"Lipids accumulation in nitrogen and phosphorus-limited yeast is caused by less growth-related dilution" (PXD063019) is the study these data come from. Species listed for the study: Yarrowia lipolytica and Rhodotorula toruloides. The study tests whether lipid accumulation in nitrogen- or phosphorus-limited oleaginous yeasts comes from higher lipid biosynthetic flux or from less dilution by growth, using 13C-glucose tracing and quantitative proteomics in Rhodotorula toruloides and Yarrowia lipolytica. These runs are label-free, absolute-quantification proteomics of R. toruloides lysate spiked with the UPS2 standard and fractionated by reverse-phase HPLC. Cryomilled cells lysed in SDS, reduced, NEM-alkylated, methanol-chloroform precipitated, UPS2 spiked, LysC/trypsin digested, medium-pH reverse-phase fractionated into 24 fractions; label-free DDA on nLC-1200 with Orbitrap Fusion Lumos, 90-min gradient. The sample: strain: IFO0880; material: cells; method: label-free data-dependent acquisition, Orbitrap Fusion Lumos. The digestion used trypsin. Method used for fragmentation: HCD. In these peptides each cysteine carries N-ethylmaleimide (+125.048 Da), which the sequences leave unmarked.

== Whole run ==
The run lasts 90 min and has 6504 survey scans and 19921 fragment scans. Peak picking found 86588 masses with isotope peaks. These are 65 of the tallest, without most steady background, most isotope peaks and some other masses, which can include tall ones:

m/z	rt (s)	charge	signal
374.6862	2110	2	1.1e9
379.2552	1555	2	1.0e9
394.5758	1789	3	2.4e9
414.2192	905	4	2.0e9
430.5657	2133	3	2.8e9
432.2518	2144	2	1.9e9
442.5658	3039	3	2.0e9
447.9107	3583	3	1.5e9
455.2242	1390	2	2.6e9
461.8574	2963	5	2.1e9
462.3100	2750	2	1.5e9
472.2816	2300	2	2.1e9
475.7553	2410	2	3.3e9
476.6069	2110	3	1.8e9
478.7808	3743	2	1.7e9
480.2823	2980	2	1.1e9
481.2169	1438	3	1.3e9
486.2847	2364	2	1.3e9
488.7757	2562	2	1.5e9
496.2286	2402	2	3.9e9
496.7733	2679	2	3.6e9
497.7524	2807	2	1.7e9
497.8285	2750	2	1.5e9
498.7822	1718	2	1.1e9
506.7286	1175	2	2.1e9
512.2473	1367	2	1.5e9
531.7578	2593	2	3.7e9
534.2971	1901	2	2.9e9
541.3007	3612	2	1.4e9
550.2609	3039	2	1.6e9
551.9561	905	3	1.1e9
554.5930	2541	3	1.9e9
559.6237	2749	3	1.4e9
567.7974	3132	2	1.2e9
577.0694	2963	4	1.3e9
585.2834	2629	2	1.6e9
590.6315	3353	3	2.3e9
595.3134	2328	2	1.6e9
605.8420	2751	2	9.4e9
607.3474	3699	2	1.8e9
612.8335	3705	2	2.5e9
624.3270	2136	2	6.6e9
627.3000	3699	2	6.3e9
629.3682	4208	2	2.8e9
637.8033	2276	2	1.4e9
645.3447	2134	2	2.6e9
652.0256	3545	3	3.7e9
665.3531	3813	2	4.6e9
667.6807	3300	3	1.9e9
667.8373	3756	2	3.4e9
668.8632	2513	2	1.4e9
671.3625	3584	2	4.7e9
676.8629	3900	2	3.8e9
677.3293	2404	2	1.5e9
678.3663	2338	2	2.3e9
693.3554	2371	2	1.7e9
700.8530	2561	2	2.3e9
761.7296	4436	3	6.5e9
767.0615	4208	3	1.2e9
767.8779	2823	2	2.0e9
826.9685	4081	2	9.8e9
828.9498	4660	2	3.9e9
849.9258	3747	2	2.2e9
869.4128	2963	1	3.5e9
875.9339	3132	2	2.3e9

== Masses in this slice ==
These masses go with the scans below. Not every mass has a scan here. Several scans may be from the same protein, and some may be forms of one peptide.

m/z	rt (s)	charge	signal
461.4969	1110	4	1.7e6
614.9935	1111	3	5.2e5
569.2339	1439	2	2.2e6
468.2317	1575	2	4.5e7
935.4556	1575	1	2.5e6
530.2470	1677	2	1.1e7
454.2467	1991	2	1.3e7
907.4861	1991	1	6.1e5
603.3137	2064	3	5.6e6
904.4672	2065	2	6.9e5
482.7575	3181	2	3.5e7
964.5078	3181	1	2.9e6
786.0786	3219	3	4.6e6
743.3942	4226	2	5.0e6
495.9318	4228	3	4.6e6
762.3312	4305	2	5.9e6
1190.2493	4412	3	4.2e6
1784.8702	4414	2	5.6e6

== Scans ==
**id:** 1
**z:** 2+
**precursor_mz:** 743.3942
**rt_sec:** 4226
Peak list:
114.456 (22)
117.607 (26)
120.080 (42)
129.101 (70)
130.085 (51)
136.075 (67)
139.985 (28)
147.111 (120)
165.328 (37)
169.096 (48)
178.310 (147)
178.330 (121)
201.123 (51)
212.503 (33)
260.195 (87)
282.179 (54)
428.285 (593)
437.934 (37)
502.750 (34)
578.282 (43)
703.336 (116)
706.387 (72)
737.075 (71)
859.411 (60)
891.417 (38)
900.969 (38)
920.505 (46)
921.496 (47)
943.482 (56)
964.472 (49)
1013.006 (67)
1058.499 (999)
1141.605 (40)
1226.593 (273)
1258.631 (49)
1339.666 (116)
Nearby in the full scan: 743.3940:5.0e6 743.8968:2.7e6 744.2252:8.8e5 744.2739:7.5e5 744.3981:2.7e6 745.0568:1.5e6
Candidates:
  ARWTEWLDPAIK, probability 99%
Source protein: Pre-mRNA-splicing factor CEF1 (FGENESH: predicted gene_3.423, A0A0K3CFY4)
Marked peaks: 1058.499 (b(8)); 428.285 (y(4)); 1226.593 (b(10)); 147.111 (y(1)); 1339.666 (b(11)); 260.195 (y(2)); 129.101 (y(1)-H2O); 943.482 (b(7)); 282.179 (int(PAI)); 130.085 (y(1)-NH3); 1258.631 (y(10)); 169.096 (int(PA)); 578.282 (b(9)++)

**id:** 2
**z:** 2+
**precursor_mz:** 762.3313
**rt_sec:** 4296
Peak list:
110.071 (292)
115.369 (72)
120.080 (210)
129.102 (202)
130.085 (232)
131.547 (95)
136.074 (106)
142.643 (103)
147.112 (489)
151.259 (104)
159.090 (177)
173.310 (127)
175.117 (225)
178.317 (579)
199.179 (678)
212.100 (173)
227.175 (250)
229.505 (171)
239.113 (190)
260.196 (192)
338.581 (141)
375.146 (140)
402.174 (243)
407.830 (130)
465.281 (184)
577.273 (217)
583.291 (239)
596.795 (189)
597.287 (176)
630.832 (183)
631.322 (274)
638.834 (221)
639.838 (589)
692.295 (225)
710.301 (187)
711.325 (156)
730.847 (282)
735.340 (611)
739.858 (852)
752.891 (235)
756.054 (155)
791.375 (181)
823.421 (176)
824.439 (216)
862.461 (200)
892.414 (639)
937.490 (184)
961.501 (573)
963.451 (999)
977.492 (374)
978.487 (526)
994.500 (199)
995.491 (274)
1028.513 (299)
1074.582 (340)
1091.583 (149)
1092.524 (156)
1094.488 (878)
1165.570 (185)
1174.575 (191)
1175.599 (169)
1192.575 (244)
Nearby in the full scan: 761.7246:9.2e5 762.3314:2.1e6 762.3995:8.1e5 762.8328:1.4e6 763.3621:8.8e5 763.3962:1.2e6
Candidates:
  GEGWMATVDSWER, probability 98%
Source protein: WD40-repeat-containing domain protein (AAT19DRAFT_14438, A0A2T0ABP8)
Marked peaks: 963.451 (y(8)); 1094.488 (y(9)); 892.414 (y(7)); 692.295 (y(5)); 175.117 (y(1)); 577.273 (y(4)); 791.375 (y(6)); 159.090 (imm. W); 375.146 (int(GWM))

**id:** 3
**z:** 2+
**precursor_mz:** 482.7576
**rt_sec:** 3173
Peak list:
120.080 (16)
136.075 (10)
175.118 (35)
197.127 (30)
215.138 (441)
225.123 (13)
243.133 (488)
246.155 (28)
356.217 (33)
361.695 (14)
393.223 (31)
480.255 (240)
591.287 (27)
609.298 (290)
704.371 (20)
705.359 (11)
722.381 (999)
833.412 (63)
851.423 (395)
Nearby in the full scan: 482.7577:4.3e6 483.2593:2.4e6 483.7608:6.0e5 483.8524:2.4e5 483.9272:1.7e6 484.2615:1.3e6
Candidates:
  IELESFAR, probability 99%
Source protein: Pre-mRNA-splicing factor CEF1 (FGENESH: predicted gene_3.423, A0A0K3CFY4)
Marked peaks: 722.381 (y(6)); 243.133 (b(2)); 215.138 (a(2)); 851.423 (y(7)); 609.298 (y(5)); 480.255 (y(4)); 833.412 (y(7)-H2O); 175.118 (y(1)); 356.217 (b(3)); 393.223 (y(3)); 246.155 (y(2)); 591.287 (y(5)-H2O); 704.371 (y(6)-H2O); 120.080 (imm. F); 361.695 (y(6)++); 225.123 (b(2)-H2O); 705.359 (y(6)-NH3)

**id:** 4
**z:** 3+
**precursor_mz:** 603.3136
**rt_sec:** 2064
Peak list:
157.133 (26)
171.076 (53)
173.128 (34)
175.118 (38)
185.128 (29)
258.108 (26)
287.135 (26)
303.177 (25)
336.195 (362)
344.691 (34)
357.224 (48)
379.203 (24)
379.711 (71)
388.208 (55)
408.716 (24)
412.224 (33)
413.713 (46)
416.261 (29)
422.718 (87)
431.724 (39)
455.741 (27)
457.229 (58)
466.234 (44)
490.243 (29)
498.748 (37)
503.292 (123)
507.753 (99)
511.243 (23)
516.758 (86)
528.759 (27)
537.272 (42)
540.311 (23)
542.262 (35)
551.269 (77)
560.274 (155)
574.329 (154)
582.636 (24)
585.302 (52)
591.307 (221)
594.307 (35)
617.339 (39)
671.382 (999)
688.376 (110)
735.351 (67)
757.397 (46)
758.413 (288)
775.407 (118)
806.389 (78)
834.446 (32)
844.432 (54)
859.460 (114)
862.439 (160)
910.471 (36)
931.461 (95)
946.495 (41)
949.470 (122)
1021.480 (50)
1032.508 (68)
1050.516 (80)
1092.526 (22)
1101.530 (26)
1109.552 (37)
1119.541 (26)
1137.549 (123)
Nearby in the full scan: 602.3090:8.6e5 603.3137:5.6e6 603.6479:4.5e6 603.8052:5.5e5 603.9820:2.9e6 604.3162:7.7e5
Candidates:
  SIRPYASSSTSPASLQR, probability 99%
Source protein: WD40-repeat-containing domain protein (AAT19DRAFT_14438, A0A2T0ABP8)
Marked peaks: 671.382 (y(6)); 336.195 (y(6)++); 758.413 (y(7)); 862.439 (b(8)); 560.274 (b(11)-H2O++); 574.329 (y(5)); 1137.549 (b(11)); 503.292 (y(4)); 949.470 (b(9)); 775.407 (b(7)); 859.460 (y(8)); 688.376 (b(6)); 931.461 (b(9)-H2O); 422.718 (b(8)-H2O++); 516.758 (b(10)-H2O++); 1050.516 (b(10)); 379.711 (y(7)++); 1032.508 (b(10)-H2O); 388.208 (b(7)++); 844.432 (b(8)-H2O); 357.224 (b(3)); 757.397 (b(7)-H2O); 466.234 (b(9)-H2O++); 946.495 (y(9)); 431.724 (b(8)++); 617.339 (b(5)); 175.118 (y(1)); 1109.552 (a(11)); 344.691 (b(6)++); 173.128 (a(2)); 834.446 (a(8)); 416.261 (y(3)); 1119.541 (b(11)-H2O); 303.177 (y(2)); 379.203 (b(7)-H2O++)

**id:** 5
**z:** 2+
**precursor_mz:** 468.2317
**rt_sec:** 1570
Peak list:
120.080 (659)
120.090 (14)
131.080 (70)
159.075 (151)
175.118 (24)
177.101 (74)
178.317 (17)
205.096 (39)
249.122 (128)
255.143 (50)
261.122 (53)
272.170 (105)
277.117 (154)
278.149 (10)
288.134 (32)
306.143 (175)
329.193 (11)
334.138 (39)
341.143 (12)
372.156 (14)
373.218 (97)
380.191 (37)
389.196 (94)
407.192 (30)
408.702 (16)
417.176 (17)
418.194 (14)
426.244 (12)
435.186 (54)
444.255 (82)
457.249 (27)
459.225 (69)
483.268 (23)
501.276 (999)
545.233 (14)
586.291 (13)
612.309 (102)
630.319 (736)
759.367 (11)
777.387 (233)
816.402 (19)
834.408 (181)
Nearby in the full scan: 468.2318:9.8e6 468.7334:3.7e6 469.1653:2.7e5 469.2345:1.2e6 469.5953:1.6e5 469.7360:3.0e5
Candidates:
  TGFEGATPR, probability 99%
Source protein: Pre-mRNA-splicing factor CEF1 (FGENESH: predicted gene_3.423, A0A0K3CFY4)
Marked peaks: 501.276 (y(5)); 630.319 (y(6)); 120.080 (imm. F); 777.387 (y(7)); 834.408 (y(8)); 306.143 (b(3)); 277.117 (int(FE)); 159.075 (b(2)); 249.122 (int(FE-CO)); 272.170 (y(2)); 612.309 (y(6)-H2O); 373.218 (y(3)); 389.196 (y(7)++); 444.255 (y(4)); 177.101 (int(GF-CO)); 131.080 (a(2)); 459.225 (prec-H2O++); 435.186 (b(4)); 255.143 (y(2)-NH3); 334.138 (int(GFE)); 205.096 (int(GF)); 380.191 (y(7)-H2O++); 288.134 (b(3)-H2O); 407.192 (a(4)); 175.118 (y(1)); 483.268 (y(5)-H2O); 816.402 (y(8)-H2O); 417.176 (b(4)-H2O); 408.702 (y(8)-H2O++); 545.233 (b(6)-H2O); 426.244 (y(4)-H2O); 278.149 (a(3))

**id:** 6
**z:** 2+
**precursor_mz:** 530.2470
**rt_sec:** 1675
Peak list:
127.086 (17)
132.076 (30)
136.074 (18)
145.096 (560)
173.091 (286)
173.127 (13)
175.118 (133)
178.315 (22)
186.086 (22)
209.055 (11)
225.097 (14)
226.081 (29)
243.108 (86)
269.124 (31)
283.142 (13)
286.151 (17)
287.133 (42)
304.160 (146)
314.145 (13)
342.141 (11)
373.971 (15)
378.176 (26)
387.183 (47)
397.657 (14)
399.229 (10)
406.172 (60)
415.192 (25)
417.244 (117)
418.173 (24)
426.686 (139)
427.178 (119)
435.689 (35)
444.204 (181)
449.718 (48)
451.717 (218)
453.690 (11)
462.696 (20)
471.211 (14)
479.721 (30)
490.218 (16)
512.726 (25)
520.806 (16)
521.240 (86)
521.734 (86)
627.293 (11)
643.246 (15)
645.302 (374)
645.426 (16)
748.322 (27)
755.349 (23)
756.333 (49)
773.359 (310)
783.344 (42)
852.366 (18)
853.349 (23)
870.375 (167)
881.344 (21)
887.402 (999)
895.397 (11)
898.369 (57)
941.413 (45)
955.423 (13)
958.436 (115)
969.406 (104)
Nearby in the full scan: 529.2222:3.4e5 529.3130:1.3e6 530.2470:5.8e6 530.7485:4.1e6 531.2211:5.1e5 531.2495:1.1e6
Candidates:
  TANQCLER, probability 99%
Source protein: Pre-mRNA-splicing factor CEF1 (FGENESH: predicted gene_3.423, A0A0K3CFY4)
Marked peaks: 887.402 (y(6)); 145.096 (a(2)); 645.302 (y(4)); 773.359 (y(5)); 173.091 (b(2)); 444.204 (y(6)++); 870.375 (y(6)-NH3); 304.160 (y(2)); 175.118 (y(1)); 417.244 (y(3)); 958.436 (y(7)); 243.108 (int(NQ)); 521.240 (prec-H2O++); 521.734 (prec-NH3++); 756.333 (b(6)); 387.183 (y(5)++); 941.413 (y(7)-NH3); 287.133 (b(3)); 435.689 (y(6)-NH3++); 269.124 (b(3)-H2O); 479.721 (y(7)++); 378.176 (y(5)-H2O++); 415.192 (b(4)); 755.349 (y(5)-H2O); 186.086 (int(AN)); 286.151 (y(2)-H2O); 643.246 (b(5)); 471.211 (y(7)-NH3++); 314.145 (y(4)-H2O++); 627.293 (y(4)-H2O); 399.229 (y(3)-H2O)

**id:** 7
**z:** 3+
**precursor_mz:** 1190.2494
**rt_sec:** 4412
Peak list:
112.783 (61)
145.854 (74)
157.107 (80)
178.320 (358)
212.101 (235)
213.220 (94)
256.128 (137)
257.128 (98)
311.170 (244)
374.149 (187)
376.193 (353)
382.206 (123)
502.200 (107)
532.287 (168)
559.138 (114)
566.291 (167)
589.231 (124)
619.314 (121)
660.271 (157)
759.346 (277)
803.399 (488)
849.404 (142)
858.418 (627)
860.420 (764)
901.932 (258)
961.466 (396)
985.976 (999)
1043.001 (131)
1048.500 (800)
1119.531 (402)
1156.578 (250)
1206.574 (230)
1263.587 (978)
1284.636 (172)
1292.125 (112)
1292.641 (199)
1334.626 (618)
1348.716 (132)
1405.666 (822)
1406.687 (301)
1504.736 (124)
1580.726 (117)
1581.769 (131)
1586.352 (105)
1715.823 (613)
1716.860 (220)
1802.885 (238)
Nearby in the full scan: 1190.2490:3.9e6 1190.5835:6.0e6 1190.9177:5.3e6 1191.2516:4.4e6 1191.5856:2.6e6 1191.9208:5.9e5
Candidates:
  NMQQSAVNLGLGALSNPASPNVAAGSASTGPSSGVGGSR, probability 99%
Source protein: RNA-binding protein VTS1 (FGENESH: predicted gene_18.87, A0A0K3CSR7)
Marked peaks: 985.976 (y(23)++); 1263.587 (y(15)); 1405.666 (y(17)); 1048.500 (y(12)); 860.420 (y(10)); 858.418 (y(20)++); 1334.626 (y(16)); 1715.823 (y(20)); 803.399 (y(9)); 1119.531 (y(13)); 961.466 (y(11)); 376.193 (y(4)); 759.346 (b(7)); 901.932 (y(21)++); 1156.578 (b(11)); 311.170 (int(PNV)); 212.101 (int(NP)); 1206.574 (y(14)); 374.149 (b(3)); 1284.636 (b(13)); 532.287 (y(6)); 566.291 (int(PASPNV)); 660.271 (b(6)); 849.404 (y(20)-H2O++); 256.128 (int(PAS)); 1581.769 (b(16)-NH3); 1043.001 (y(24)++); 589.231 (b(5)); 1504.736 (y(18)); 382.206 (int(PNVA)); 619.314 (y(7)); 1292.125 (y(30)++); 502.200 (b(4)); 157.107 (y(1)-H2O)

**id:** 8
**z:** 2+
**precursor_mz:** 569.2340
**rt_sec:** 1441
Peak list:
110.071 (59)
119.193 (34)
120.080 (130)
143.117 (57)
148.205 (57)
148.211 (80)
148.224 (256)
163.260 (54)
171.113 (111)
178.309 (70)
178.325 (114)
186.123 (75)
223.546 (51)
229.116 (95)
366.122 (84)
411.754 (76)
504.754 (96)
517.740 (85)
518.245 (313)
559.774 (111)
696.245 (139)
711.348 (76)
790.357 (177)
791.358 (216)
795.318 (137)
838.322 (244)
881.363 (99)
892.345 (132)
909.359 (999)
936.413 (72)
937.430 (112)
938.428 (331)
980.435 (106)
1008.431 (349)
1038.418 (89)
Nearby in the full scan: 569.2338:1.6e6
Candidates: not identified

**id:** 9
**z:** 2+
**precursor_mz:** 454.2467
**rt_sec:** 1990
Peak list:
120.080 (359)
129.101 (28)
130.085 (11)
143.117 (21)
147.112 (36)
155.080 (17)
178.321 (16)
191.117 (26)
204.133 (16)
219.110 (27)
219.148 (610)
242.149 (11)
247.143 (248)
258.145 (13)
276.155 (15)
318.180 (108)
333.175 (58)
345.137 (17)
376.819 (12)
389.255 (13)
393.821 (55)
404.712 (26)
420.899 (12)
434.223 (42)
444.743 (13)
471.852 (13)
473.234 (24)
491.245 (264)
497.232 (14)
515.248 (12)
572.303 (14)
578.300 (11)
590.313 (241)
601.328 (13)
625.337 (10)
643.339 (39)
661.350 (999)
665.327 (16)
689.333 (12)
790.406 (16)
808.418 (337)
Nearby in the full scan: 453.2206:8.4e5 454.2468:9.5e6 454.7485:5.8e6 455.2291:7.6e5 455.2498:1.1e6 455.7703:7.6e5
Candidates:
  VFAVGTGEK, probability 99%
Source protein: Regulator of chromosome condensation 1/beta-lactamase-inhibitor protein II (AAT19DRAFT_12322, A0A2T0AFZ0)
Marked peaks: 661.350 (y(7)); 219.148 (a(2)); 120.080 (imm. F); 808.418 (y(8)); 491.245 (y(5)); 247.143 (b(2)); 590.313 (y(6)); 318.180 (b(3)); 333.175 (y(3)); 434.223 (y(4)); 643.339 (y(7)-H2O); 147.112 (y(1)); 129.101 (y(1)-H2O); 219.110 (int(FA)); 404.712 (y(8)++); 191.117 (int(FA-CO)); 473.234 (y(5)-H2O); 345.137 (int(GTGE)); 790.406 (y(8)-H2O); 276.155 (y(2)); 572.303 (y(6)-H2O); 258.145 (y(2)-H2O); 130.085 (y(1)-NH3)

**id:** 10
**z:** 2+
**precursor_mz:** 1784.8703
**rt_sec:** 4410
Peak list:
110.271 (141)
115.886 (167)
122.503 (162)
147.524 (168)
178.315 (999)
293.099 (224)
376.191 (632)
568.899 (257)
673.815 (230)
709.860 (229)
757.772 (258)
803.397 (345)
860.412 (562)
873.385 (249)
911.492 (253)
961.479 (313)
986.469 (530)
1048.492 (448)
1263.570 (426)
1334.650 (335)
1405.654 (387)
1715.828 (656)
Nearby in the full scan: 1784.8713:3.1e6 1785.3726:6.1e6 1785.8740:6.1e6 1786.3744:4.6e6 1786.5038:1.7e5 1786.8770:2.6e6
The same neutral mass as scan 7, at another charge and at about the same time. Shared peaks include scan 7's y(9), y(10), y(11), y(12), y(15), y(16), y(17) and y(20).
Candidates:
  NMQQSAVNLGLGALSNPASPNVAAGSASTGPSSGVGGSR, probability 90%
Source protein: RNA-binding protein VTS1 (FGENESH: predicted gene_18.87, A0A0K3CSR7)
Marked peaks: 1715.828 (y(20)); 376.191 (y(4)); 860.412 (y(10)); 986.469 (b(9)); 1048.492 (y(12)); 1263.570 (y(15)); 1405.654 (y(17)); 803.397 (y(9)); 1334.650 (y(16)); 961.479 (y(11)); 873.385 (b(8))

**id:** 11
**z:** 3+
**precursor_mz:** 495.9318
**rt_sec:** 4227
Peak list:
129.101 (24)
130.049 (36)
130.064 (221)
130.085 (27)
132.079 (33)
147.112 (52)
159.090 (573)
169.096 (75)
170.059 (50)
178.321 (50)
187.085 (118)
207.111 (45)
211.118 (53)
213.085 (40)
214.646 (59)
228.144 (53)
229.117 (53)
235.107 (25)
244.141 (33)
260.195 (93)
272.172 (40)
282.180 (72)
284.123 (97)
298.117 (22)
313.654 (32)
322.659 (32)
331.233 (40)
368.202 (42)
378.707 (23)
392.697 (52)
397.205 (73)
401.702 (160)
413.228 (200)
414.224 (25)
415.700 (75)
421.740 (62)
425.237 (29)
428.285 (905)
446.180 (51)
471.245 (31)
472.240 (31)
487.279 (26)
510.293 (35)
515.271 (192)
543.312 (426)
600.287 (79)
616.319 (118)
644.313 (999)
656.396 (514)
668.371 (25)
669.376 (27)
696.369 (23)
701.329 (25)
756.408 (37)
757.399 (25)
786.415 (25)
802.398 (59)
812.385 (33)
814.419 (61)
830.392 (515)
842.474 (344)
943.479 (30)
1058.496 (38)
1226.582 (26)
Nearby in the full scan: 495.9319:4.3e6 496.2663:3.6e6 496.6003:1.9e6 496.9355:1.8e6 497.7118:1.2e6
Same neutral mass as scan 1, at another charge and at about the same time. Recurring here: that scan's b(7), b(8), b(10), y(1), y(2) and y(4).
Candidates:
  ARWTEWLDPAIK, probability 99%
Source protein: Pre-mRNA-splicing factor CEF1 (FGENESH: predicted gene_3.423, A0A0K3CFY4)
Marked peaks: 644.313 (b(5)); 428.285 (y(4)); 159.090 (imm. W); 830.392 (b(6)); 656.396 (y(6)); 543.312 (y(5)); 842.474 (y(7)); 413.228 (y(7)-NH3++); 515.271 (b(4)); 616.319 (a(5)); 284.123 (int(DPA)); 260.195 (y(2)); 169.096 (int(PA)); 415.700 (b(6)++); 397.205 (int(LDPA)); 282.180 (int(PAI)); 421.740 (y(7)++); 802.398 (a(6)); 214.646 (y(4)++); 228.144 (b(2)); 211.118 (b(2)-NH3); 229.117 (int(LD)); 147.112 (y(1)); 331.233 (y(3)); 213.085 (int(DP)); 1058.496 (b(8)); 812.385 (b(6)-H2O); 322.659 (b(5)++); 313.654 (b(5)-H2O++); 472.240 (b(7)++); 943.479 (b(7)); 130.085 (y(1)-NH3); 1226.582 (b(10)); 487.279 (a(4)); 414.224 (b(3)); 129.101 (y(1)-H2O)

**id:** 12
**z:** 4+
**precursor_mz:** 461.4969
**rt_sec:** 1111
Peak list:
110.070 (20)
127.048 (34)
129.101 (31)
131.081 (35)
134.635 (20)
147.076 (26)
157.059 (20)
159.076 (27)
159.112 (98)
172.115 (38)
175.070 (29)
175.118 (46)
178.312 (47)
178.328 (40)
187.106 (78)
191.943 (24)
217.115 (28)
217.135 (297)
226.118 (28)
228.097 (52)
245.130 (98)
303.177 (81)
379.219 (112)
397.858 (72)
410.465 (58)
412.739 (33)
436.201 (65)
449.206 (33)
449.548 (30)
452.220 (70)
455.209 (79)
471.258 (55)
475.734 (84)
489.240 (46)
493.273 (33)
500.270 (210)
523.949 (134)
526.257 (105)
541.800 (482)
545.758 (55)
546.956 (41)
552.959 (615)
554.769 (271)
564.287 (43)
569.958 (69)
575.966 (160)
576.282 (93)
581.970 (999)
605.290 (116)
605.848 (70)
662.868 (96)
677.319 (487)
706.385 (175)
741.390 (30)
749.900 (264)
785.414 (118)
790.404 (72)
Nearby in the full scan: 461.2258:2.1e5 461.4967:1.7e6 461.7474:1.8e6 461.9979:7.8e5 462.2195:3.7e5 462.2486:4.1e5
Candidates:
  VSSASSNKPVEPTRVER, probability 98%
Source protein: WD40-repeat-containing domain protein (AAT19DRAFT_14438, A0A2T0ABP8)
Marked peaks: 581.970 (y(16)+++); 552.959 (y(15)+++); 541.800 (y(9)++); 749.900 (y(13)++); 500.270 (y(13)+++); 706.385 (y(12)++); 523.949 (y(14)+++); 785.414 (y(14)++); 379.219 (y(6)++); 159.112 (a(2)); 662.868 (y(11)++); 187.106 (b(2)); 605.848 (y(10)++); 471.258 (y(12)+++); 175.118 (y(1)); 131.081 (int(SA-CO)); 493.273 (y(8)++); 741.390 (y(13)-NH3++); 175.070 (int(SS)); 159.076 (int(SA)); 147.076 (int(SS-CO)); 157.059 (int(SS-H2O))

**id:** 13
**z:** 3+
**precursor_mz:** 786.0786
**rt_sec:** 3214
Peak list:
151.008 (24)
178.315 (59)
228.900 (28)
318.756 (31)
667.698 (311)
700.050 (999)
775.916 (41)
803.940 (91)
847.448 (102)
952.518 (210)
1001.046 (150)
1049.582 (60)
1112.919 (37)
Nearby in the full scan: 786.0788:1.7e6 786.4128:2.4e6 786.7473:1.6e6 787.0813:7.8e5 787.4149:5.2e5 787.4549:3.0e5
Candidates:
  EEPPPLSGPPAASLPSRPSVSQR, probability 60%
  another sequence or form, probability 40%
Source protein: Uncharacterized protein (AAT19DRAFT_12952, A0A2T0AD53), if the peptide is right
Marked peaks: 700.050 (y(21)+++); 667.698 (y(20)+++); 952.518 (y(19)++); 1001.046 (y(20)++); 847.448 (y(17)++); 803.940 (y(16)++); 1049.582 (y(21)++)

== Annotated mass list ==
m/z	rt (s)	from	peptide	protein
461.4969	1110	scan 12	VSSASSNKPVEPTRVER	WD40-repeat-containing domain protein (A0A2T0ABP8)
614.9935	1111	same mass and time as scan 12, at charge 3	VSSASSNKPVEPTRVER	WD40-repeat-containing domain protein (A0A2T0ABP8)
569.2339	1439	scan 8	unknown	-
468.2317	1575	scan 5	TGFEGATPR	Pre-mRNA-splicing factor CEF1 (A0A0K3CFY4)
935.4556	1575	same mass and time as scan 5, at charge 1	TGFEGATPR	Pre-mRNA-splicing factor CEF1 (A0A0K3CFY4)
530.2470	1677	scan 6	TANQCLER	Pre-mRNA-splicing factor CEF1 (A0A0K3CFY4)
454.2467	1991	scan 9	VFAVGTGEK	Regulator of chromosome condensation 1/beta-lactamase-inhibitor protein II (A0A2T0AFZ0)
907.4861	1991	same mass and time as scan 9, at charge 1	VFAVGTGEK	Regulator of chromosome condensation 1/beta-lactamase-inhibitor protein II (A0A2T0AFZ0)
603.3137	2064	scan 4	SIRPYASSSTSPASLQR	WD40-repeat-containing domain protein (A0A2T0ABP8)
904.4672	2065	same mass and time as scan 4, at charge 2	SIRPYASSSTSPASLQR	WD40-repeat-containing domain protein (A0A2T0ABP8)
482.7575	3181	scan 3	IELESFAR	Pre-mRNA-splicing factor CEF1 (A0A0K3CFY4)
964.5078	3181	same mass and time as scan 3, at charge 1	IELESFAR	Pre-mRNA-splicing factor CEF1 (A0A0K3CFY4)
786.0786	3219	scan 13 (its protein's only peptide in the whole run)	EEPPPLSGPPAASLPSRPSVSQR (uncertain)	Uncharacterized protein (A0A2T0AD53), if the peptide is right (rests on one peptide)
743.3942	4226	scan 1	ARWTEWLDPAIK	Pre-mRNA-splicing factor CEF1 (A0A0K3CFY4)
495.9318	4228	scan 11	ARWTEWLDPAIK	Pre-mRNA-splicing factor CEF1 (A0A0K3CFY4)
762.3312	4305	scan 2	GEGWMATVDSWER	WD40-repeat-containing domain protein (A0A2T0ABP8)
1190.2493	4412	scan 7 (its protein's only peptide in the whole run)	NMQQSAVNLGLGALSNPASPNVAAGSASTGPSSGVGGSR	RNA-binding protein VTS1 (A0A0K3CSR7) (rests on one peptide)
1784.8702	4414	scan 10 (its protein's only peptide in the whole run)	NMQQSAVNLGLGALSNPASPNVAAGSASTGPSSGVGGSR	RNA-binding protein VTS1 (A0A0K3CSR7) (rests on one peptide)

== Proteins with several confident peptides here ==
- Scans 1, 3, 5, 6 and 11: 4 peptides of Pre-mRNA-splicing factor CEF1 (FGENESH: predicted gene_3.423, A0A0K3CFY4). These scans cover residues 47-58, 91-98, 409-417 and 763-770 of its 838 residues.
- Scans 2, 4 and 12: 3 peptides of WD40-repeat-containing domain protein (AAT19DRAFT_14438, A0A2T0ABP8). These scans cover residues 112-128, 516-532 and 542-554 of its 949 residues.